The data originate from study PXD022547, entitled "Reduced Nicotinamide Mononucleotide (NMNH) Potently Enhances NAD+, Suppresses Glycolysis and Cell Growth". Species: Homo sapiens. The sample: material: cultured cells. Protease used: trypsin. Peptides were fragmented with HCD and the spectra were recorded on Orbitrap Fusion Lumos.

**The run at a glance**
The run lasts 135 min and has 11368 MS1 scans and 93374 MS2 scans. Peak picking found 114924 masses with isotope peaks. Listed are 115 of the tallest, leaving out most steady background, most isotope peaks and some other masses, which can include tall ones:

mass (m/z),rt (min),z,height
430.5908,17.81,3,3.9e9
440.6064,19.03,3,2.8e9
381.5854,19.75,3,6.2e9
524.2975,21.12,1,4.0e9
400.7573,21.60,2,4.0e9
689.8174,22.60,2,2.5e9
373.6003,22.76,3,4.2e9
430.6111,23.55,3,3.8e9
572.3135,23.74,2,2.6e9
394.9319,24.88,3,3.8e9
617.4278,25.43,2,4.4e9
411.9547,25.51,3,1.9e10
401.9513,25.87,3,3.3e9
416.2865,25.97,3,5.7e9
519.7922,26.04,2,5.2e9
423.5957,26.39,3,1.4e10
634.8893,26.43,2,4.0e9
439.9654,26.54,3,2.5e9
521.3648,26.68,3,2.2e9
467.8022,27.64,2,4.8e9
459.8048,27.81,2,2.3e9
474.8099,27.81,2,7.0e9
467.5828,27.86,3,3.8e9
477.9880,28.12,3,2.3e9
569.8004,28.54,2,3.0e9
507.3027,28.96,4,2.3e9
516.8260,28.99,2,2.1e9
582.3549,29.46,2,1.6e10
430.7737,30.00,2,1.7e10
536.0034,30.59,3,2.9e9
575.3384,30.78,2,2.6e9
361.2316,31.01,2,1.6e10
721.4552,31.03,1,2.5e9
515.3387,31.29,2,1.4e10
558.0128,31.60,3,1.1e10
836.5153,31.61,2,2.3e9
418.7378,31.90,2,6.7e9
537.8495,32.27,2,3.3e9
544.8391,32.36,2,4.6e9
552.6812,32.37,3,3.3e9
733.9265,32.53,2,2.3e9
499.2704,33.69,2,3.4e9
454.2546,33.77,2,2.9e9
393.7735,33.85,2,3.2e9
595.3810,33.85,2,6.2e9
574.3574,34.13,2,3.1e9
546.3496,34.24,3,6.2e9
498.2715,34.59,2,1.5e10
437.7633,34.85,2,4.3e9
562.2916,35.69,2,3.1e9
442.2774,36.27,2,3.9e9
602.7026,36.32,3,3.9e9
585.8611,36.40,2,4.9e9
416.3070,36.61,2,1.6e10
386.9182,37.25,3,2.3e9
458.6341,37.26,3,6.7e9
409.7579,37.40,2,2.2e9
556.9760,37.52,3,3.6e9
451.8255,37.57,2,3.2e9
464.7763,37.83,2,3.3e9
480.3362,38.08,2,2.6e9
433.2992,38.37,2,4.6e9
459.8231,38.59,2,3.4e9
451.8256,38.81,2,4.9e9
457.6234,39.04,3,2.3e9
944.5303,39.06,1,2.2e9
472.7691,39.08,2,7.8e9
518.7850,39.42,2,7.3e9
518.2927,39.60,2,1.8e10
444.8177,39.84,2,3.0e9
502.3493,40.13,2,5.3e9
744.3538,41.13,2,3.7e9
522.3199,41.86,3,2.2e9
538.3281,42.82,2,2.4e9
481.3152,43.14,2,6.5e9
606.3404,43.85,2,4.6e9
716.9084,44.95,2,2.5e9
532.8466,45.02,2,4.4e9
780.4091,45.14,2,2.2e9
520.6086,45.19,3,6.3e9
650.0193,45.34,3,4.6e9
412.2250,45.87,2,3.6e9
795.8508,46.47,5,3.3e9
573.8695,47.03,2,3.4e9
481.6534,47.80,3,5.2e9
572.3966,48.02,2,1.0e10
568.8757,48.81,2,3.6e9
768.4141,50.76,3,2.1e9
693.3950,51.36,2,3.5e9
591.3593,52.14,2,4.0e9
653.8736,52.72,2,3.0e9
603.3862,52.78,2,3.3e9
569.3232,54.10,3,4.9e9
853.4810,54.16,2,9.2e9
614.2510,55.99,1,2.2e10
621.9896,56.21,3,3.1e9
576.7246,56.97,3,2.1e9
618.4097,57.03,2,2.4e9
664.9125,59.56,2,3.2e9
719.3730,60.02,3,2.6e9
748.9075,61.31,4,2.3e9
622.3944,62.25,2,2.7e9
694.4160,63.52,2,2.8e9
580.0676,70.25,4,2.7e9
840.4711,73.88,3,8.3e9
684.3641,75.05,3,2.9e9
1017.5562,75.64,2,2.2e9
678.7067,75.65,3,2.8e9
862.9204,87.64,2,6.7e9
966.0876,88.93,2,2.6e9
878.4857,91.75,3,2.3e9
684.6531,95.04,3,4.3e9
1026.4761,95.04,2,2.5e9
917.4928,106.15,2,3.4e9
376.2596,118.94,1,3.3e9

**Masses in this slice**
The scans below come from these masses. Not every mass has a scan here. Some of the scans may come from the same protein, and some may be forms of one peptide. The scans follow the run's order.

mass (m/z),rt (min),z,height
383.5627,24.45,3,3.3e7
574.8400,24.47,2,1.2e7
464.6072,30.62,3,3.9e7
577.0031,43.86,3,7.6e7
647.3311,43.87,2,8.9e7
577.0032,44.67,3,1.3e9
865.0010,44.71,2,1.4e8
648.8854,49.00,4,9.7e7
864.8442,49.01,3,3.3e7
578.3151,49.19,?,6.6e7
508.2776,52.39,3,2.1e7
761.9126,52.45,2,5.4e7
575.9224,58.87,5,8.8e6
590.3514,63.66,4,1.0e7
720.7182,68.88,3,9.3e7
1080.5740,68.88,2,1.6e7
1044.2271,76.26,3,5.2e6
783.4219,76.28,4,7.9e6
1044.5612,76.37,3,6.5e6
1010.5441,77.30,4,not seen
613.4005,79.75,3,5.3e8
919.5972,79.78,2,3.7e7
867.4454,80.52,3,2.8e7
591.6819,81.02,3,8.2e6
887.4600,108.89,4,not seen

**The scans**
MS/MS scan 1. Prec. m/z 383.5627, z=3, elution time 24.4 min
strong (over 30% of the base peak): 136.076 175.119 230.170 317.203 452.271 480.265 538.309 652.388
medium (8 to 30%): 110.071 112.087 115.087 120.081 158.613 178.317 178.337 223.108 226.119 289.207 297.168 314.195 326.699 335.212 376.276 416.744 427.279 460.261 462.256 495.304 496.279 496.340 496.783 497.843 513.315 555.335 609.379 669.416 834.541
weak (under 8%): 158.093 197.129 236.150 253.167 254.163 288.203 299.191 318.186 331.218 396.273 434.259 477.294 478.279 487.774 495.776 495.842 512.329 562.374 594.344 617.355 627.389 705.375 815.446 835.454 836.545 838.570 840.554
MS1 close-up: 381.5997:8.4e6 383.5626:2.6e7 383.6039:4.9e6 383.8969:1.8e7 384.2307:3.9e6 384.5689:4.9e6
Matched peaks: y1 +R at 175.119, y2 +R at 331.218, y5 +PQL at 669.416, y5(2+) at 335.212, y6(2+) +Y at 416.744, b1 +[TMT6plex]-S at 317.203, b2 +Y at 480.265, b4 +PQ at 705.375, y1-17 at 158.093, y2-17 at 314.195, y3-17 at 427.279, y4-17 at 555.335, y5-17 at 652.388, y5-17(2+) at 326.699, y6-17 at 815.446, b2-18 at 462.256, a1 at 289.207, a2 at 452.271, internal-PQ at 226.119, internal-PQLR at 495.304, immonium R-17 at 112.087, immonium Y at 136.076, tag ion at 230.170
First choice: [TMT6plex]-SYPQLRR
How sure: confident
Close rivals: none in contention
Protein: Annexin A1 (ANXA1, P04083)

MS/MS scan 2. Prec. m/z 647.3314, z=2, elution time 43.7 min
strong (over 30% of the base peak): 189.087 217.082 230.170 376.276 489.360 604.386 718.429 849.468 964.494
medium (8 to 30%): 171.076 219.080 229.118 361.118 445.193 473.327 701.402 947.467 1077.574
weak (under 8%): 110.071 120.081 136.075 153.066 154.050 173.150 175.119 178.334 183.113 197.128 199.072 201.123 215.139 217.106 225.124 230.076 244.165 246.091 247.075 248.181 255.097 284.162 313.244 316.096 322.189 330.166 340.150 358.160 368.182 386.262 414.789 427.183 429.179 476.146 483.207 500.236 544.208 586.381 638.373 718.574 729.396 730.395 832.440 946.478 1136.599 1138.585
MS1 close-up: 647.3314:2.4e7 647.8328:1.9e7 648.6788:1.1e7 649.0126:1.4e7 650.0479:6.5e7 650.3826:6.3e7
Matched peaks: y1 +K[TMT6plex] at 376.276, y2 +I at 489.360, y3 +D at 604.386, y4 +N at 718.429, y5 +M at 849.468, y6 +D at 964.494, y7 +I at 1077.574, b2 +SE at 217.082, b3 +I at 330.166, b4 +D at 445.193, y3-18 at 586.381, y4-17 at 701.402, y5-17 at 832.440, y6-18 at 946.478, y6-17 at 947.467, b2-18 at 199.072, b4-18 at 427.183, a2 at 189.087, internal-ID-28 at 201.123, internal-DM-28 at 219.080, internal-ID at 229.118, internal-ND at 230.076, internal-MN at 246.091, internal-DM at 247.075, internal-EID-18 at 340.150, internal-EID at 358.160, internal-DMN at 361.118, internal-DMND at 476.146, tag ion at 230.170
First choice: SEIDMNDIK[TMT6plex]
How sure: confident
Close rivals: none in contention
Protein: Annexin A1 (ANXA1, P04083)

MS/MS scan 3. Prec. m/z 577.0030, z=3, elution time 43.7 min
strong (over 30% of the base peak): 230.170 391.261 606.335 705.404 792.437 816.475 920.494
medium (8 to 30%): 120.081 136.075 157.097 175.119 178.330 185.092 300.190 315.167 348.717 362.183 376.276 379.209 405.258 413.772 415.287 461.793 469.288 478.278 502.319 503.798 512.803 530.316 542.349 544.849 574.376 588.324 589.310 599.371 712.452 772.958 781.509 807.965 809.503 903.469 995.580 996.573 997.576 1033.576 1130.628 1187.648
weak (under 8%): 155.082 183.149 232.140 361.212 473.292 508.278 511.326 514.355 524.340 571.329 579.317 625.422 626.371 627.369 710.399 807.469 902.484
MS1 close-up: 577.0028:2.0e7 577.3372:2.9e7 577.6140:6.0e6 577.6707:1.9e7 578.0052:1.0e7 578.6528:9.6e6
Matched peaks: y1 +R at 175.119, y2 +G at 232.140, y3 +F at 379.209, y4 +V at 478.278, y5 +Q at 606.335, y6 +V at 705.404, y7 +S at 792.437, y8 +Q at 920.494, y9 +L at 1033.576, y10 +P at 1130.628, y11 +G at 1187.648, y12(2+) +K[TMT6plex] at 772.958, y13(2+) +S at 816.475, b2 +PS at 185.092, b3 +K[TMT6plex] at 542.349, b4 +G at 599.371, b4(2+) at 300.190, b5(2+) +P at 348.717, b6 +L at 809.503, b6(2+) at 405.258, b7(2+) +Q at 469.288, b8(2+) +S at 512.803, b10(2+) +VQ at 626.371, y3-17 at 362.183, y5-17 at 589.310, y8-18 at 902.484, y8-17 at 903.469, y13-18(2+) at 807.469, y13-17(2+) at 807.965, b3-18 at 524.340, b8-18(2+) at 503.798, a2 at 157.097, a3 at 514.355, a6 at 781.509, precursor-17(3+) at 571.329, internal-GP at 155.082, internal-QSV at 315.167, internal-K[TMT6plex]G at 415.287, internal-SK[TMT6plex]G at 502.319, internal-K[TMT6plex]GPL at 625.422, immonium F at 120.081, tag ion at 230.170
First choice: PSK[TMT6plex]GPLQSVQVFGR
How sure: confident
Close rivals: none in contention
Protein: Small ribosomal subunit protein uS9 (RPS16, P62249)

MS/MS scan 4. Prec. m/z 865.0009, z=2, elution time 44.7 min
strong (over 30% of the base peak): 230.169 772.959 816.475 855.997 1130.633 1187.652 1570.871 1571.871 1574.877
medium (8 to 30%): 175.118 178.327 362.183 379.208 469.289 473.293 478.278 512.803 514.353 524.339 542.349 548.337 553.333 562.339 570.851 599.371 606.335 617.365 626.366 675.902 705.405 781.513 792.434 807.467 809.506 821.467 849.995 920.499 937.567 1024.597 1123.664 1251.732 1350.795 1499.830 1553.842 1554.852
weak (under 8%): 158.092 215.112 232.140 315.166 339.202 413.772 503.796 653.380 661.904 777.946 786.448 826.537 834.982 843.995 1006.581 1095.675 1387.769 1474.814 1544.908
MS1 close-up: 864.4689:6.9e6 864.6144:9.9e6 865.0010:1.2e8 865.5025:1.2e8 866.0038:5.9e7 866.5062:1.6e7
The same neutral mass as scan 3, at another charge. The peaks in common include that scan's y5, y6, y7, y8, y10, y11, y12(2+) and y13(2+).
Matched peaks: y1 +R at 175.118, y2 +G at 232.140, y3 +F at 379.208, y4 +V at 478.278, y5 +Q at 606.335, y6 +V at 705.405, y7 +S at 792.434, y8 +Q at 920.499, y10 +PL at 1130.633, y11 +G at 1187.652, y12 +K[TMT6plex] at 1544.908, y12(2+) at 772.959, y13(2+) +S at 816.475, b3 +PSK[TMT6plex] at 542.349, b4 +G at 599.371, b6 +PL at 809.506, b7 +Q at 937.567, b7(2+) at 469.289, b8 +S at 1024.597, b8(2+) at 512.803, b9 +V at 1123.664, b9(2+) at 562.339, b10 +Q at 1251.732, b10(2+) at 626.366, b11 +V at 1350.795, b11(2+) at 675.902, b13(2+) +FG at 777.946, y1-17 at 158.092, y2-17 at 215.112, y3-17 at 362.183, y13-18(2+) at 807.467, b3-18 at 524.339, b8-18 at 1006.581, b8-18(2+) at 503.796, b9-18(2+) at 553.333, b10-18(2+) at 617.365, a3 at 514.353, a6 at 781.513, a9 at 1095.675, precursor-18(2+) at 855.997, internal-QSV at 315.166, internal-PLQ at 339.202, tag ion at 230.169
First choice: PSK[TMT6plex]GPLQSVQVFGR
How sure: confident
Close rivals: none in contention
Protein: Small ribosomal subunit protein uS9 (RPS16, P62249)

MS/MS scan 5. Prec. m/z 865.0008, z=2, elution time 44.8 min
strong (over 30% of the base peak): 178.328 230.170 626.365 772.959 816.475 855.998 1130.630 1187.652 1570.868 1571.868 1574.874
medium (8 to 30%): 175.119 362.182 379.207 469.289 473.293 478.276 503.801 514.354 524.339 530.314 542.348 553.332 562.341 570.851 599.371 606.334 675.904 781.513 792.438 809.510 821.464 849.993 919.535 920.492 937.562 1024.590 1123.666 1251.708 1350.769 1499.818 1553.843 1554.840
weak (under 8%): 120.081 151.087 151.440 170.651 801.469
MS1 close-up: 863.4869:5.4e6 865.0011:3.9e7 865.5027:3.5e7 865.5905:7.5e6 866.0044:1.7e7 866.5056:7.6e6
The same neutral mass as scan 3, in a different charge state. The peaks in common include scan 3's y4, y5, y7, y8, y10, y11, y12(2+) and y13(2+).
Matched peaks: y1 +R at 175.119, y3 +FG at 379.207, y4 +V at 478.276, y5 +Q at 606.334, y7 +SV at 792.438, y8 +Q at 920.492, y10 +PL at 1130.630, y11 +G at 1187.652, y12(2+) +K[TMT6plex] at 772.959, y13(2+) +S at 816.475, b3 +PSK[TMT6plex] at 542.348, b4 +G at 599.371, b6 +PL at 809.510, b7 +Q at 937.562, b7(2+) at 469.289, b8 +S at 1024.590, b9 +V at 1123.666, b9(2+) at 562.341, b10(2+) +Q at 626.365, b11(2+) +V at 675.904, y3-17 at 362.182, b3-18 at 524.339, b8-18(2+) at 503.801, b9-18(2+) at 553.332, a3 at 514.354, a6 at 781.513, precursor-18(2+) at 855.998, immonium F at 120.081, tag ion at 230.170
First choice: PSK[TMT6plex]GPLQSVQVFGR
How sure: confident
Close rivals: none in contention
Protein: Small ribosomal subunit protein uS9 (RPS16, P62249)

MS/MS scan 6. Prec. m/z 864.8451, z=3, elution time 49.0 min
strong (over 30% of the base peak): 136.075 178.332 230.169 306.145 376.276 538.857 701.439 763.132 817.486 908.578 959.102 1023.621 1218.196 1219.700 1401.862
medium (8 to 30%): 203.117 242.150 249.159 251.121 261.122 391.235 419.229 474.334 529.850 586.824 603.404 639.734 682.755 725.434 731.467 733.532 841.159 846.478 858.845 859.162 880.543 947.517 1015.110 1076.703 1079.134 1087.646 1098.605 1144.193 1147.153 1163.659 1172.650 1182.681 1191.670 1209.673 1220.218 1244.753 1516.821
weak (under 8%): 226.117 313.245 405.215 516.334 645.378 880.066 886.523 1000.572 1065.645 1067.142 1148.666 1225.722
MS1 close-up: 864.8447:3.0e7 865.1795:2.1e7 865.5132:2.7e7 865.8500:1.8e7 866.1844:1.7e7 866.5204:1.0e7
Matched peaks: y1 +K[TMT6plex] at 376.276, y2 +K[TMT6plex] at 733.532, y4(2+) +TL at 474.334, y5 +E at 1076.703, y5(2+) at 538.857, y8 +PLD at 1401.862, y8(2+) at 701.439, y9(2+) +K[TMT6plex] at 880.066, y10(2+) +G at 908.578, y11(2+) +T at 959.102, y12(2+) +E at 1023.621, y13(2+) +Q at 1087.646, y14(2+) +L at 1144.193, y14(3+) at 763.132, y15(2+) +Y at 1225.722, y15(3+) at 817.486, y16(3+) +A at 841.159, b3 +AAY at 306.145, b4 +L at 419.229, b12 at 1516.821, y5-18(2+) at 529.850, y12-17(2+) at 1015.110, y13-17(2+) at 1079.134, a4 at 391.235, precursor-18(3+) at 858.845, precursor-17(3+) at 859.162, internal-LQ at 242.150, internal-YLQ at 405.215, internal-TGK[TMT6plex] at 516.334, internal-ETGK[TMT6plex] at 645.378, immonium Y at 136.075, tag ion at 230.169
First choice: AAYLQETGK[TMT6plex]PLDETLK[TMT6plex]K[TMT6plex]
How sure: confident
Close rivals: none in contention
Protein: Annexin A1 (ANXA1, P04083)

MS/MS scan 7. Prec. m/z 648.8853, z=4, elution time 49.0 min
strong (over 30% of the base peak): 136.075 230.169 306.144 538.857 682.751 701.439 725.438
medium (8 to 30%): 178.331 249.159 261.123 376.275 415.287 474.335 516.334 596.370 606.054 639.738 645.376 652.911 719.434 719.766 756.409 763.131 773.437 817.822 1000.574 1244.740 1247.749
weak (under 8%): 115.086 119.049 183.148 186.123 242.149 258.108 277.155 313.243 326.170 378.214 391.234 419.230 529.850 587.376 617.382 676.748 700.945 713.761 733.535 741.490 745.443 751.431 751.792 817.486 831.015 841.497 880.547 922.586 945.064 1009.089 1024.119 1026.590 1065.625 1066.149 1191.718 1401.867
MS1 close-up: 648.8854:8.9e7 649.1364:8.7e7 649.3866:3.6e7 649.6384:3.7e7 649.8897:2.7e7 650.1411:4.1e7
The same neutral mass as scan 6, in a different charge state and at about the same time. Recurring here: that scan's y1, y2, y4(2+), y5(2+), y8, y8(2+), y14(3+) and y15(3+).
Matched peaks: y1 +K[TMT6plex] at 376.275, y2 +K[TMT6plex] at 733.535, y4(2+) +TL at 474.335, y5(2+) +E at 538.857, y6(2+) +D at 596.370, y7(2+) +L at 652.911, y8 +P at 1401.867, y8(2+) at 701.439, y10(3+) +GK[TMT6plex] at 606.054, y11(3+) +T at 639.738, y12(3+) +E at 682.751, y13(3+) +Q at 725.438, y14(3+) +L at 763.131, y15(3+) +Y at 817.486, b3 +AAY at 306.144, b4 +L at 419.230, y5-18(2+) at 529.850, a2 at 115.086, a4 at 391.234, internal-LQ at 242.149, internal-YL-28 at 249.159, internal-QE at 258.108, internal-YL at 277.155, internal-PLD at 326.170, internal-GK[TMT6plex] at 415.287, internal-TGK[TMT6plex] at 516.334, internal-ETGK[TMT6plex] at 645.376, immonium Y at 136.075, tag ion at 230.169, y15(3+) 13C at 817.822
First choice: AAYLQETGK[TMT6plex]PLDETLK[TMT6plex]K[TMT6plex]
How sure: confident
Close rivals: none in contention
Protein: Annexin A1 (ANXA1, P04083)

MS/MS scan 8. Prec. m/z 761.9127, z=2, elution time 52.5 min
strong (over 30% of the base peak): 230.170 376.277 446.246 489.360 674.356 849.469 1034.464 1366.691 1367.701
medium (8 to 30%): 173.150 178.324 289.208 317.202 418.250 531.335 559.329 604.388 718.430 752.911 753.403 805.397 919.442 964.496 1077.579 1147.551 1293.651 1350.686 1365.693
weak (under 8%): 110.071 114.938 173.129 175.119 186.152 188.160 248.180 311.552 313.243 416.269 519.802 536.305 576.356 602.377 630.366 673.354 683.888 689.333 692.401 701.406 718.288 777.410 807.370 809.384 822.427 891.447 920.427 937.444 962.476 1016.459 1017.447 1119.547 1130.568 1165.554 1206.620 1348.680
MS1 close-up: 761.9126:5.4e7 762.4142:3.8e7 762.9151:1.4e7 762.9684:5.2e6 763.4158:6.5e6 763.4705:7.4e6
Compared with scan 2, this peptide measures about 229.16 Da heavier. Shared peaks include scan 2's y1, y2, y3, y4, y5, y6 and y7. Moved by the same mass: scan 2's b2 to 446.246, b3 to 559.329, b4 to 674.356.
Matched peaks: y1 +K[TMT6plex] at 376.277, y2 +I at 489.360, y3 +D at 604.388, y4 +N at 718.430, y5 +M at 849.469, y6 +D at 964.496, y7 +I at 1077.579, y8 +E at 1206.620, b1 +[TMT6plex]-S at 317.202, b2 +E at 446.246, b3 +I at 559.329, b4 +D at 674.356, b5 +M at 805.397, b6 +N at 919.442, b7 +D at 1034.464, b8 +I at 1147.551, y4-17 at 701.406, b7-18 at 1016.459, b7-17 at 1017.447, a1 at 289.208, a2 at 418.250, a3 at 531.335, a6 at 891.447, precursor-18(2+) at 752.911, precursor-17(2+) at 753.403, tag ion at 230.170
First choice: [TMT6plex]-SEIDMNDIK[TMT6plex]
How sure: confident
Close rivals: none in contention
Protein: Annexin A1 (ANXA1, P04083)

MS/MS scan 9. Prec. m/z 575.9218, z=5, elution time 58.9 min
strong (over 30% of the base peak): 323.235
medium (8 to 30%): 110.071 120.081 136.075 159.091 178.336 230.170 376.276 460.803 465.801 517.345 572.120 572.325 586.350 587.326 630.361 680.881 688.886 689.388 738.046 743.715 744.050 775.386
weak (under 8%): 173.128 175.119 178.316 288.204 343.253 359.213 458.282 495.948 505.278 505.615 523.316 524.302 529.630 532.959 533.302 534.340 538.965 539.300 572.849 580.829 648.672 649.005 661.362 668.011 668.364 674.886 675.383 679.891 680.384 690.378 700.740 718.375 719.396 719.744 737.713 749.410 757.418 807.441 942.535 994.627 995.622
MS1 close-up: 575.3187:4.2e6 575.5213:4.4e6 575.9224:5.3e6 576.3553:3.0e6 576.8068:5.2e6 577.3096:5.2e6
Matched peaks: y1 +K[TMT6plex] at 376.276, y3(2+) +IR at 323.235, y6(2+) +GLD at 465.801, y7(2+) +D at 523.316, y8(2+) +D at 580.829, y9(2+) +V at 630.361, y10(2+) +T at 680.881, y11(2+) +H at 749.410, b1 +[TMT6plex]-E at 359.213, b2 +V at 458.282, b3 +E at 587.326, b4 +M at 718.375, b5 +G at 775.386, b8(2+) +PFK[TMT6plex] at 688.886, b9(2+) +H at 757.418, b9(3+) at 505.278, b10(3+) +T at 538.965, b13(3+) +VDD at 648.672, b16(3+) +GLD at 743.715, b8-18(2+) at 679.891, precursor-17(5+) at 572.120, immonium H at 110.071, immonium F at 120.081, tag ion at 230.170, b9(3+) 13C at 505.615, b10(3+) 13C at 539.300, precursor-17(5+) 13C at 572.325, b13(3+) 13C at 649.005, b8(2+) 13C at 689.388, b16(3+) 13C at 744.050
First choice: [TMT6plex]-EVEMGPFK[TMT6plex]HTVDDGLDIRK[TMT6plex] at M+2
How sure: confident
Close rivals: none in contention
Protein: Cullin-associated NEDD8-dissociated protein 1 (CAND1, Q86VP6)

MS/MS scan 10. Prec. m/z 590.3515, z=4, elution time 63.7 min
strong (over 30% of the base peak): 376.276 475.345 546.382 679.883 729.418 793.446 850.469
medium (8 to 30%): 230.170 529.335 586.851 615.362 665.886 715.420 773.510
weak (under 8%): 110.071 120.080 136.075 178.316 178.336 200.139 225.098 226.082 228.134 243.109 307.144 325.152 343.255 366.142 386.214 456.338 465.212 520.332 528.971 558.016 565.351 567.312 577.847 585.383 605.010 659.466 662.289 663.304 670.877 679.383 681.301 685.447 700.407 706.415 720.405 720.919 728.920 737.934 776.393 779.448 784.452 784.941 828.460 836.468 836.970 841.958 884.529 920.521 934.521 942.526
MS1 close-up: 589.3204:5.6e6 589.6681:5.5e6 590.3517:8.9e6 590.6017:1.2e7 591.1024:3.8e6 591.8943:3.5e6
Matched peaks: y1 +K[TMT6plex] at 376.276, y2 +V at 475.345, y3 +A at 546.382, y4 +L at 659.466, y5 +N at 773.510, b1 +[TMT6plex]-L at 343.255, b2 +L at 456.338, b3 +E at 585.383, b4 +D at 700.407, b5(2+) +K[TMT6plex] at 529.335, b6(2+) +N[Deamidated] at 586.851, b7(2+) +G at 615.362, b8(2+) +E at 679.883, b9(2+) +V at 729.418, b10(2+) +Q at 793.446, b11(2+) +N at 850.469, b13(2+) +LA at 942.526, b5-18(2+) at 520.332, b6-18(2+) at 577.847, b8-18(2+) at 670.877, b9-18(2+) at 720.405, b10-17(2+) at 784.941, b11-17(2+) at 841.958, internal-VQ-28 at 200.139, internal-VQ at 228.134, internal-QN at 243.109, internal-LEDK[TMT6plex] at 715.420, tag ion at 230.170
First choice: [TMT6plex]-LLEDK[TMT6plex]N[Deamidated]GEVQNLAVK[TMT6plex]
How sure: confident
Close rivals: none in contention
Protein: Cullin-associated NEDD8-dissociated protein 1 (CAND1, Q86VP6) (or a close relative)

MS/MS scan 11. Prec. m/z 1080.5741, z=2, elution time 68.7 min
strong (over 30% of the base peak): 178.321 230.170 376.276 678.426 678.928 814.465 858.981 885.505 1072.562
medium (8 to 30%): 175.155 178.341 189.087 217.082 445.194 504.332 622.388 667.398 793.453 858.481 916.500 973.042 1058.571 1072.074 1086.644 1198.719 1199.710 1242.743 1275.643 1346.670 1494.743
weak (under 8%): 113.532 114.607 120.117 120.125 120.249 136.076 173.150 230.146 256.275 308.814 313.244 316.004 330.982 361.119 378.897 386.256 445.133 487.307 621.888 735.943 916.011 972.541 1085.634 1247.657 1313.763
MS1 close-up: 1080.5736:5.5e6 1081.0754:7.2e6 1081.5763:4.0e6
Against scan 2, the neutral mass is about 866.49 Da heavier. Recurring here: that scan's b2, b4 and y1.
Matched peaks: y1 +K[TMT6plex] at 376.276, y2 +Q at 504.332, y3 +Y at 667.398, y4 +F at 814.465, y5 +A at 885.505, y7(2+) +IK[TMT6plex] at 678.426, y8(2+) +D at 735.943, y10(2+) +MN at 858.481, y12(2+) +ID at 972.541, b2 +SE at 217.082, b4 +ID at 445.194, b9 at 1275.643, b10 +A at 1346.670, y2-17 at 487.307, a2 at 189.087, a9 at 1247.657, internal-DMN at 361.119, immonium Y at 136.076, tag ion at 230.170, y7(2+) 13C at 678.928
First choice: SEIDMNDIK[TMT6plex]AFYQK[TMT6plex]
How sure: confident
Close rivals: none in contention
Protein: Annexin A1 (ANXA1, P04083)

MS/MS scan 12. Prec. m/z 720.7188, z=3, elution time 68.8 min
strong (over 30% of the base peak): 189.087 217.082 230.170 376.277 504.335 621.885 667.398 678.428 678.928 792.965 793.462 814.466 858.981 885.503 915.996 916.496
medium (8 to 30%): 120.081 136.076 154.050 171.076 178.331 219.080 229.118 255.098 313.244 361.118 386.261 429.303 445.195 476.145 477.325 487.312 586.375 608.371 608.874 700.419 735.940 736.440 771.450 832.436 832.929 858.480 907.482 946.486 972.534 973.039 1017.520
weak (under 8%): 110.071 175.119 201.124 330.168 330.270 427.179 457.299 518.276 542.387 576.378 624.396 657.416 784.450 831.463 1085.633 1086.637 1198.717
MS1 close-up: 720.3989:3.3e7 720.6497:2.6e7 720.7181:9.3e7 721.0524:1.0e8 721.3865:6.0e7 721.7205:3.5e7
The same neutral mass as scan 11, at another charge and at about the same time. The peaks in common include scan 11's y2, y3, y4, y5, y7(2+), y8(2+), y10(2+) and y12(2+).
Matched peaks: y1 +K[TMT6plex] at 376.277, y2 +Q at 504.335, y3 +Y at 667.398, y4 +F at 814.466, y5 +A at 885.503, y6(2+) +K[TMT6plex] at 621.885, y7(2+) +I at 678.428, y8(2+) +D at 735.940, y9(2+) +N at 792.965, y10(2+) +M at 858.480, y11(2+) +D at 915.996, y12(2+) +I at 972.534, b2 +SE at 217.082, b3 +I at 330.168, b4 +D at 445.195, y2-17 at 487.312, y9-17(2+) at 784.450, y11-17(2+) at 907.482, b4-18 at 427.179, a2 at 189.087, internal-ID-28 at 201.124, internal-ID at 229.118, internal-DMN at 361.118, internal-K[TMT6plex]A at 429.303, internal-DMND at 476.145, internal-IK[TMT6plex]A at 542.387, internal-DIK[TMT6plex] at 586.375, internal-DIK[TMT6plex]A at 657.416, internal-NDIK[TMT6plex] at 700.419, immonium F at 120.081, immonium Y at 136.076, tag ion at 230.170, y7(2+) 13C at 678.928, y8(2+) 13C at 736.440, y9(2+) 13C at 793.462, y10(2+) 13C at 858.981, y11(2+) 13C at 916.496, y12(2+) 13C at 973.039
First choice: SEIDMNDIK[TMT6plex]AFYQK[TMT6plex]
How sure: confident
Close rivals: none in contention
Protein: Annexin A1 (ANXA1, P04083)

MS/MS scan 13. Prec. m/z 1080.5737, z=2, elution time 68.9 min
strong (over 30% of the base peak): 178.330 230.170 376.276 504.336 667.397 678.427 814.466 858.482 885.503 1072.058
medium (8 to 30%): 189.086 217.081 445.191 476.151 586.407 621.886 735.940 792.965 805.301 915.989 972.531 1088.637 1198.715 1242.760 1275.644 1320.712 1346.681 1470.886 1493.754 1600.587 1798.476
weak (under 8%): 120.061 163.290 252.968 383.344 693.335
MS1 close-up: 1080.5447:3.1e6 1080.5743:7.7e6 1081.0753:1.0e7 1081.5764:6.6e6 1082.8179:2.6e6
Same precursor as scan 11 and at about the same time. Recurring here: scan 11's y2, y3, y4, y5, y7(2+), y8(2+), y10(2+) and y12(2+).
Matched peaks: y1 +K[TMT6plex] at 376.276, y2 +Q at 504.336, y3 +Y at 667.397, y4 +F at 814.466, y5 +A at 885.503, y6 +K[TMT6plex] at 1242.760, y7(2+) +I at 678.427, y8(2+) +D at 735.940, y9(2+) +N at 792.965, y10(2+) +M at 858.482, y11(2+) +D at 915.989, y12(2+) +I at 972.531, b2 +SE at 217.081, b4 +ID at 445.191, b7 +MND at 805.301, b9 +IK[TMT6plex] at 1275.644, b10 +A at 1346.681, b11 +F at 1493.754, a2 at 189.086, precursor-17(2+) at 1072.058, tag ion at 230.170
First choice: SEIDMNDIK[TMT6plex]AFYQK[TMT6plex]
How sure: confident
Close rivals: none in contention
Protein: Annexin A1 (ANXA1, P04083)

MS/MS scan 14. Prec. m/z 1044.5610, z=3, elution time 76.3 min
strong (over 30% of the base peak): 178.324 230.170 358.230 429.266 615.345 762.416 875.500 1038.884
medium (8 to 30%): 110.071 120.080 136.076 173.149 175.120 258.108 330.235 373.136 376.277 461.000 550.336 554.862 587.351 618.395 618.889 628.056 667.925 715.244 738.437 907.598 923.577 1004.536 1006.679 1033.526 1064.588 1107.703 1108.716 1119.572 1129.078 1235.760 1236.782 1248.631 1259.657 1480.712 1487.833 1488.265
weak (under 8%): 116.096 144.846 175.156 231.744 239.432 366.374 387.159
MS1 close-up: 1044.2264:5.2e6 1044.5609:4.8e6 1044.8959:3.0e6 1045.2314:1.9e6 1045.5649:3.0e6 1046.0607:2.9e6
Matched peaks: y1 +K[TMT6plex] at 376.277, y3 +SS at 550.336, y4 +K[TMT6plex] at 907.598, y5 +V at 1006.679, y6 +T at 1107.703, y7 +Q at 1235.760, y7(2+) at 618.395, y8(2+) +V at 667.925, b1 +[TMT6plex]-Q at 358.230, b2 +A at 429.266, b3 +W at 615.345, b4 +F at 762.416, b5 +I at 875.500, b6 +E at 1004.536, a1 at 330.235, a3 at 587.351, internal-EQ at 258.108, internal-ENE at 373.136, immonium F at 120.080, immonium Y at 136.076, tag ion at 230.170, y6 13C at 1108.716
First choice: [TMT6plex]-QAWFIENEEQEYVQTVK[TMT6plex]SSK[TMT6plex] at M+1
How sure: leaning
Close rivals: [TMT6plex]-QAWFIEN[Deamidated]EEQEYVQTVK[TMT6plex]SSK[TMT6plex] (doubtful)
A deamidated peptide is hard to tell from a heavier isotope of the unmodified one.
Protein: Annexin A1 (ANXA1, P04083)

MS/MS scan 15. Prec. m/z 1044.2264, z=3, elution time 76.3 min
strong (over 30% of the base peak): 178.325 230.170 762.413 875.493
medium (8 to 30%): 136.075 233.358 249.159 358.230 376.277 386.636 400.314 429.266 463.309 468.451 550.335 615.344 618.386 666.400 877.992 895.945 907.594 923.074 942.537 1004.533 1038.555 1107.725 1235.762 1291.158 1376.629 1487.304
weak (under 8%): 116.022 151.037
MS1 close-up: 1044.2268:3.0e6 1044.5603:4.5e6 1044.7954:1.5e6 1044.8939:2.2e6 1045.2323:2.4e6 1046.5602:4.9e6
Matched peaks: y1 +K[TMT6plex] at 376.277, y2 +S at 463.309, y3 +S at 550.335, y4 +K[TMT6plex] at 907.594, y6 +TV at 1107.725, y7 +Q at 1235.762, y7(2+) at 618.386, y11(2+) at 877.992, y12(2+) +E at 942.537, b1 +[TMT6plex]-Q at 358.230, b2 +A at 429.266, b3 +W at 615.344, b4 +F at 762.413, b5 +I at 875.493, b6 +E at 1004.533, b17(2+) at 1291.158, precursor-17(3+) at 1038.555, immonium Y at 136.075, tag ion at 230.170
First choice: [TMT6plex]-QAWFIENEEQEYVQTVK[TMT6plex]SSK[TMT6plex]
How sure: confident
Close rivals: none in contention
Protein: Annexin A1 (ANXA1, P04083)

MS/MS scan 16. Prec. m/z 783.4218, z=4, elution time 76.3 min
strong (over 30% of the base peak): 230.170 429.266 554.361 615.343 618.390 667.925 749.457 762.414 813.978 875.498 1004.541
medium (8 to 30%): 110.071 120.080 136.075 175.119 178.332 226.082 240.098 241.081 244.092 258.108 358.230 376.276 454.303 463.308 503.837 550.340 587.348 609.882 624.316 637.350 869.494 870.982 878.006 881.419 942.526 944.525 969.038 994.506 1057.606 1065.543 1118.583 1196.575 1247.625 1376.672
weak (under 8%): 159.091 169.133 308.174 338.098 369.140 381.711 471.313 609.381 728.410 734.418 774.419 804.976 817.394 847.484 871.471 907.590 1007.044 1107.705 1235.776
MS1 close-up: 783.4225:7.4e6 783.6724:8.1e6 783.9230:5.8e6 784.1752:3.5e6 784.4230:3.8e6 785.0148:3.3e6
Same neutral mass as scan 15, in a different charge state and at about the same time. The peaks in common include scan 15's y2, y3, y4, y6, y7, y7(2+), y11(2+) and y12(2+).
Matched peaks: y1 +K[TMT6plex] at 376.276, y2 +S at 463.308, y3 +S at 550.340, y4 +K[TMT6plex] at 907.590, y4(2+) at 454.303, y5(2+) +V at 503.837, y6 +T at 1107.705, y6(2+) at 554.361, y7 +Q at 1235.776, y7(2+) at 618.390, y8(2+) +V at 667.925, y9(2+) +Y at 749.457, y10(2+) +E at 813.978, y11(2+) +Q at 878.006, y12(2+) +E at 942.526, y13(2+) +E at 1007.044, b1 +[TMT6plex]-Q at 358.230, b2 +A at 429.266, b3 +W at 615.343, b4 +F at 762.414, b5 +I at 875.498, b6 +E at 1004.541, b7 +N at 1118.583, b8 +E at 1247.625, b9 +E at 1376.672, y7-18(2+) at 609.381, y7-17(2+) at 609.882, y10-18(2+) at 804.976, y11-17(2+) at 869.494, a3 at 587.348, a4 at 734.418, internal-EN-18 at 226.082, internal-EQ-18 at 240.098, internal-EN at 244.092, internal-EQ at 258.108, immonium F at 120.080, immonium Y at 136.075, immonium W at 159.091, tag ion at 230.170
First choice: [TMT6plex]-QAWFIENEEQEYVQTVK[TMT6plex]SSK[TMT6plex]
How sure: confident
Close rivals: none in contention
Protein: Annexin A1 (ANXA1, P04083)

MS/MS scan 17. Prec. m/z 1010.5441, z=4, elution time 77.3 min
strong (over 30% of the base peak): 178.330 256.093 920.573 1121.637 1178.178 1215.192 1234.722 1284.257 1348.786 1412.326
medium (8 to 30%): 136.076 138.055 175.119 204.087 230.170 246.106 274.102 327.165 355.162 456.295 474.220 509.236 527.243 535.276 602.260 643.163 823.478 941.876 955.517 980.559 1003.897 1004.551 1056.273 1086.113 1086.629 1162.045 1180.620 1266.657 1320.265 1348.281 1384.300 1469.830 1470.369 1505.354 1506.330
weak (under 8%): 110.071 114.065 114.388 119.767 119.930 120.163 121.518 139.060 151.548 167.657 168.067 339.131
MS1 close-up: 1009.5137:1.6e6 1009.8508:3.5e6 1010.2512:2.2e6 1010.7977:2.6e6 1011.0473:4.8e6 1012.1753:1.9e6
Matched peaks: none
First choice: no reliable match

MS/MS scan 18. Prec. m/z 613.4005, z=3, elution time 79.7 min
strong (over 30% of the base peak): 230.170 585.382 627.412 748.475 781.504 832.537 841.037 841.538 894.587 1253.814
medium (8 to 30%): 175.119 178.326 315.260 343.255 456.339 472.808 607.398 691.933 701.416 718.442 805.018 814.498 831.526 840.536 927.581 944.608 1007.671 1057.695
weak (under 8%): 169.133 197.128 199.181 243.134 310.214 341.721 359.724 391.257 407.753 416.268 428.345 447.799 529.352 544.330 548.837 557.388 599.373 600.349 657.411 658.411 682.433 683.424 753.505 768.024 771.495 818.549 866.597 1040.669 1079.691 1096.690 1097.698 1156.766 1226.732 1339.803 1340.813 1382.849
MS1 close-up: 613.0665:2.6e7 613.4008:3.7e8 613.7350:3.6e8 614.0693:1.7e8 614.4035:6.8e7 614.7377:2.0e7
Matched peaks: y1 +R at 175.119, y4 +GK[TMT6plex]E at 718.442, y4(2+) at 359.724, y5 +L at 831.526, y5(2+) at 416.268, y6 +L at 944.608, y6(2+) at 472.808, y7 +L at 1057.695, y7(2+) at 529.352, y8 +V at 1156.766, y9 +P at 1253.814, y9(2+) at 627.412, y10 +E at 1382.849, y10(2+) at 691.933, y11(2+) +L at 748.475, b1 +[TMT6plex]-L at 343.255, b2 +L at 456.339, b3 +E at 585.382, b4 +P at 682.433, b5 +V at 781.504, b6 +L at 894.587, b7 +L at 1007.671, b10(2+) +LGK[TMT6plex] at 768.024, b11(2+) +E at 832.537, y4-17 at 701.416, y5-17 at 814.498, y5-17(2+) at 407.753, y6-17 at 927.581, y7-17 at 1040.669, y10-17(2+) at 683.424, a1 at 315.260, a2 at 428.345, a3 at 557.388, a5 at 753.505, a6 at 866.597, precursor-18(3+) at 607.398, internal-PV-28 at 169.133, internal-PV at 197.128, internal-LE at 243.134, internal-PVL at 310.214, internal-GK[TMT6plex]E at 544.330, internal-LGK[TMT6plex]E at 657.411, tag ion at 230.170
First choice: [TMT6plex]-LLEPVLLLGK[TMT6plex]ER
How sure: confident
Close rivals: none in contention
Protein: Small ribosomal subunit protein uS9 (RPS16, P62249)

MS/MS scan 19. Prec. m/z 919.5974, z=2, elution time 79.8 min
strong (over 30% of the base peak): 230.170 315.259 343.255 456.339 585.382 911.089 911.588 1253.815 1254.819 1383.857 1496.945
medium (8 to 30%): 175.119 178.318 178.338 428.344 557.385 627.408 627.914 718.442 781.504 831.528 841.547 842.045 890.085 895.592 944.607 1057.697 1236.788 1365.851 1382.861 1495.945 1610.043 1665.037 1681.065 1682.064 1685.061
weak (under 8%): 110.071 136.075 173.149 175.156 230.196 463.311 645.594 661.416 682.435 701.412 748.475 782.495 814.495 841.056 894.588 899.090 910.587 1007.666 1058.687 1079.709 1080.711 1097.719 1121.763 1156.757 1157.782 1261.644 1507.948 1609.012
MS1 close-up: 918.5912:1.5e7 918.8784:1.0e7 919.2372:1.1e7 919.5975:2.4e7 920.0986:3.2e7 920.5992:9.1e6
The same neutral mass as scan 18, in a different charge state and at about the same time. The peaks in common include that scan's y5, y6, y7, y8, y9, y9(2+), y10 and y11(2+).
Matched peaks: y1 +R at 175.119, y3 +K[TMT6plex]E at 661.416, y4 +G at 718.442, y5 +L at 831.528, y6 +L at 944.607, y7 +L at 1057.697, y8 +V at 1156.757, y9 +P at 1253.815, y9(2+) at 627.408, y10 +E at 1382.861, y11 +L at 1495.945, y11(2+) at 748.475, b1 +[TMT6plex]-L at 343.255, b2 +L at 456.339, b3 +E at 585.382, b4 +P at 682.435, b5 +V at 781.504, b6 +L at 894.588, b7 +L at 1007.666, y4-17 at 701.412, y5-17 at 814.495, y9-17 at 1236.788, a1 at 315.259, a2 at 428.344, a3 at 557.385, precursor-18(2+) at 910.587, precursor-17(2+) at 911.089, tag ion at 230.170, y9(2+) 13C at 627.914, precursor-17(2+) 13C at 911.588, y9 13C at 1254.819
First choice: [TMT6plex]-LLEPVLLLGK[TMT6plex]ER
How sure: confident
Close rivals: none in contention
Protein: Small ribosomal subunit protein uS9 (RPS16, P62249)

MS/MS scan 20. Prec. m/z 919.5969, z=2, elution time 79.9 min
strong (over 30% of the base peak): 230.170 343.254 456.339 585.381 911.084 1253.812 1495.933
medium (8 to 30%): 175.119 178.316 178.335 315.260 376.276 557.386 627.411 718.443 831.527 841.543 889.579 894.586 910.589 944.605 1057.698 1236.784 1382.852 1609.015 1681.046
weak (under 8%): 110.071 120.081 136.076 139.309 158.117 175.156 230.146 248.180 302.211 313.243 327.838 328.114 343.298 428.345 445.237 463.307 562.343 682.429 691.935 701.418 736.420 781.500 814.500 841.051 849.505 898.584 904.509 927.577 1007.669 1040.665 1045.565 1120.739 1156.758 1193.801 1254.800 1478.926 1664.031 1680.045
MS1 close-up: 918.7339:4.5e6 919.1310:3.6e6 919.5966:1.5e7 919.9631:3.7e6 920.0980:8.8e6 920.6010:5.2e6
The same neutral mass as scan 18, at another charge and at about the same time. Recurring here: scan 18's y5, y6, y7, y8, y9, y9(2+), y10 and y10(2+).
Matched peaks: y1 +R at 175.119, y4 +GK[TMT6plex]E at 718.443, y5 +L at 831.527, y6 +L at 944.605, y7 +L at 1057.698, y8 +V at 1156.758, y9 +P at 1253.812, y9(2+) at 627.411, y10 +E at 1382.852, y10(2+) at 691.935, y11 +L at 1495.933, b1 +[TMT6plex]-L at 343.254, b2 +L at 456.339, b3 +E at 585.381, b4 +P at 682.429, b5 +V at 781.500, b6 +L at 894.586, b7 +L at 1007.669, b8 +L at 1120.739, y4-17 at 701.418, y5-17 at 814.500, y6-17 at 927.577, y7-17 at 1040.665, y9-17 at 1236.784, y11-17 at 1478.926, a1 at 315.260, a2 at 428.345, a3 at 557.386, precursor-18(2+) at 910.589, precursor-17(2+) at 911.084, tag ion at 230.170
First choice: [TMT6plex]-LLEPVLLLGK[TMT6plex]ER
How sure: confident
Close rivals: none in contention
Protein: Small ribosomal subunit protein uS9 (RPS16, P62249)

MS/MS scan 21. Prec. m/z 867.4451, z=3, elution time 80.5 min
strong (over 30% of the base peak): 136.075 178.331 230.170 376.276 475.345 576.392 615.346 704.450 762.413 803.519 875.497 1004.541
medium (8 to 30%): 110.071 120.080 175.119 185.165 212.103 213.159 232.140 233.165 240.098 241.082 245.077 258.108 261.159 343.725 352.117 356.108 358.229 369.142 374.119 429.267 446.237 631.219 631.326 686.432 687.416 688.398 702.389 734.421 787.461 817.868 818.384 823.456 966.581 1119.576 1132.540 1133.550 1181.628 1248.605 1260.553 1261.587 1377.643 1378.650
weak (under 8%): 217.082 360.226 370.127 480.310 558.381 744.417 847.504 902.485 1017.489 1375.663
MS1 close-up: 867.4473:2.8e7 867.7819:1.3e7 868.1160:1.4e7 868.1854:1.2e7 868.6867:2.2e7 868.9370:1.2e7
Relative to scan 15, this peptide measures about 530.34 Da lighter. Recurring here: that scan's b1, b2, b3, b4, b5, b6 and y1.
Matched peaks: y1 +K[TMT6plex] at 376.276, y2 +V at 475.345, y3 +T at 576.392, y4 +Q at 704.450, y5 +V at 803.519, y6 +Y at 966.581, b1 +[TMT6plex]-Q at 358.229, b2 +A at 429.267, b3 +W at 615.346, b4 +F at 762.413, b5 +I at 875.497, b6 +E at 1004.541, b7 +N[Deamidated] at 1119.576, b8 +E at 1248.605, b9 +E at 1377.643, y3-18 at 558.381, y4-18(2+) at 343.725, a4 at 734.421, a5 at 847.504, internal-EN[Deamidated]-28 at 217.082, internal-FI-28 at 233.165, internal-EQ-18 at 240.098, internal-EN[Deamidated] at 245.077, internal-EQ at 258.108, internal-FI at 261.159, internal-EN[Deamidated]E-18 at 356.108, internal-EN[Deamidated]E at 374.119, immonium F at 120.080, immonium Y at 136.075, tag ion at 230.170, b9 13C at 1378.650
First choice: [TMT6plex]-QAWFIEN[Deamidated]EEQEYVQTVK[TMT6plex]
How sure: confident
Close rivals: none in contention
Protein: Annexin A1 (ANXA1, P04083)

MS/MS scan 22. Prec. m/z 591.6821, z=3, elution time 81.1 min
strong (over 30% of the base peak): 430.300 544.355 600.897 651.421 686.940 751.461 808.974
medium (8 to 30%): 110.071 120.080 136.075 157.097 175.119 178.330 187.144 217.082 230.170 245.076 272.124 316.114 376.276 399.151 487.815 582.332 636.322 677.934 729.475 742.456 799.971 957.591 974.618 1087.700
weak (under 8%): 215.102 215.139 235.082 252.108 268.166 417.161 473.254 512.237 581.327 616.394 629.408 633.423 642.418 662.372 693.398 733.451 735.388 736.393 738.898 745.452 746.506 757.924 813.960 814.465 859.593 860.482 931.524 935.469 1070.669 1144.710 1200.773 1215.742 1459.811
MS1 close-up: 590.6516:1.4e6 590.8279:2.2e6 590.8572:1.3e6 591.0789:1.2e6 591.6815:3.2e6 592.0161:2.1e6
Matched peaks: y1 +R at 175.119, y3 +TK[TMT6plex] at 633.423, y4 +L at 746.506, y5 +I at 859.593, y5(2+) at 430.300, y6 +D at 974.618, y6(2+) at 487.815, y7 +I at 1087.700, y7(2+) at 544.355, y8(2+) +I at 600.897, y9(2+) +T at 651.421, y10(2+) +A at 686.940, y11(2+) +E at 751.461, y12(2+) +D at 808.974, b2 +GV at 157.097, b3 +D at 272.124, b13(2+) at 799.971, y3-17 at 616.394, y4-17 at 729.475, y6-17 at 957.591, y7-17 at 1070.669, y9-18(2+) at 642.418, y10-18(2+) at 677.934, y11-18(2+) at 742.456, internal-TI-28 at 187.144, internal-VD at 215.102, internal-TI at 215.139, internal-DE-28 at 217.082, internal-DE at 245.076, internal-DEA at 316.114, internal-DEAT at 417.161, tag ion at 230.170
First choice: GVDEATIIDILTK[TMT6plex]R
How sure: confident
Close rivals: none in contention
Protein: Annexin A1 (ANXA1, P04083)

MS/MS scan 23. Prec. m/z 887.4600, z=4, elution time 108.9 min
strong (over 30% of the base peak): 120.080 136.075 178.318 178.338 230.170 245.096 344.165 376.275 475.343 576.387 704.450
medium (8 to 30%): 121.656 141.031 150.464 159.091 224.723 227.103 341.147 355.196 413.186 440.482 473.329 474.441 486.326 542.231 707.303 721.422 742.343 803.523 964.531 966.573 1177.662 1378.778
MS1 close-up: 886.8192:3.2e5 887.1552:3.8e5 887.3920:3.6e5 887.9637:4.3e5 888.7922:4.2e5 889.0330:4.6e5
Compared with scan 21, the neutral mass is about 946.50 Da heavier. The peaks in common include scan 21's y1, y2, y3, y4, y5 and y6.
Matched peaks: y1 +K[TMT6plex] at 376.275, y2 +V at 475.343, y3 +T at 576.387, y4 +Q at 704.450, y5 +V at 803.523, y6 +Y at 966.573, b2 +[Acetyl]-AM at 245.096, b3 +V at 344.165, b6 +SEF at 707.303, b8 +LK[TMT6plex] at 1177.662, b4-18 at 413.186, b5-18 at 542.231, internal-K[TMT6plex]Q at 486.326, immonium F at 120.080, immonium Y at 136.075, immonium W at 159.091, tag ion at 230.170
First choice: [Acetyl]-AMVSEFLK[TMT6plex]QAWFIENEEQEYVQTVK[TMT6plex]
How sure: fairly confident
Close rivals: none in contention
Protein: Annexin A1 (ANXA1, P04083)

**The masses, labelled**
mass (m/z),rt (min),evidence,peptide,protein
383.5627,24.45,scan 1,[TMT6plex]-SYPQLRR,ANXA1
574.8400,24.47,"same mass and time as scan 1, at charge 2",[TMT6plex]-SYPQLRR,ANXA1
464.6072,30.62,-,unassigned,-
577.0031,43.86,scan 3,PSK[TMT6plex]GPLQSVQVFGR,RPS16
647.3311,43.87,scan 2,SEIDMNDIK[TMT6plex],ANXA1
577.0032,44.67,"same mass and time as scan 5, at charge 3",PSK[TMT6plex]GPLQSVQVFGR,RPS16
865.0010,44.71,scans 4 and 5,PSK[TMT6plex]GPLQSVQVFGR,RPS16
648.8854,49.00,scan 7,AAYLQETGK[TMT6plex]PLDETLK[TMT6plex]K[TMT6plex],ANXA1
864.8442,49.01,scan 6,AAYLQETGK[TMT6plex]PLDETLK[TMT6plex]K[TMT6plex],ANXA1
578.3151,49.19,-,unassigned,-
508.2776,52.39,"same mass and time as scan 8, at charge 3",[TMT6plex]-SEIDMNDIK[TMT6plex],ANXA1
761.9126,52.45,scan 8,[TMT6plex]-SEIDMNDIK[TMT6plex],ANXA1
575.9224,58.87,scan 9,[TMT6plex]-EVEMGPFK[TMT6plex]HTVDDGLDIRK[TMT6plex] at M+2,CAND1
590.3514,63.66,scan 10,[TMT6plex]-LLEDK[TMT6plex]N[Deamidated]GEVQNLAVK[TMT6plex],CAND1 (or a close relative)
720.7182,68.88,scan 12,SEIDMNDIK[TMT6plex]AFYQK[TMT6plex],ANXA1
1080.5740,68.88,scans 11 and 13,SEIDMNDIK[TMT6plex]AFYQK[TMT6plex],ANXA1
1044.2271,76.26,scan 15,[TMT6plex]-QAWFIENEEQEYVQTVK[TMT6plex]SSK[TMT6plex],ANXA1
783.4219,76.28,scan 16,[TMT6plex]-QAWFIENEEQEYVQTVK[TMT6plex]SSK[TMT6plex],ANXA1
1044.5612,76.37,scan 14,[TMT6plex]-QAWFIENEEQEYVQTVK[TMT6plex]SSK[TMT6plex] at M+1 (uncertain),ANXA1
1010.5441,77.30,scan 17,unassigned,-
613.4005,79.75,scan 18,[TMT6plex]-LLEPVLLLGK[TMT6plex]ER,RPS16
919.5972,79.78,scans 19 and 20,[TMT6plex]-LLEPVLLLGK[TMT6plex]ER,RPS16
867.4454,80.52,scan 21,[TMT6plex]-QAWFIEN[Deamidated]EEQEYVQTVK[TMT6plex],ANXA1
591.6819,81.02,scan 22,GVDEATIIDILTK[TMT6plex]R,ANXA1
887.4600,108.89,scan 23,[Acetyl]-AMVSEFLK[TMT6plex]QAWFIENEEQEYVQTVK[TMT6plex],ANXA1

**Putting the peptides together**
- Scans 1, 2, 6, 7, 8, 11, 12, 13, 14, 15, 16, 21, 22 and 23: 8 peptides of Annexin A1 (ANXA1, P04083). These scans cover residues 2-29, 59-72, 82-98, 229-235 and 304-317 of its 346 residues.
- Scans 3, 4, 5, 18, 19 and 20: 2 peptides of Small ribosomal subunit protein uS9 (RPS16, P62249). These scans cover residues 2-15 and 51-62 of its 146 residues.
- Scans 9 and 10: 2 peptides of Cullin-associated NEDD8-dissociated protein 1 (CAND1, Q86VP6). These scans cover residues 56-70 and 1065-1083 of its 1230 residues. 1 of the peptides could also come from a close relative.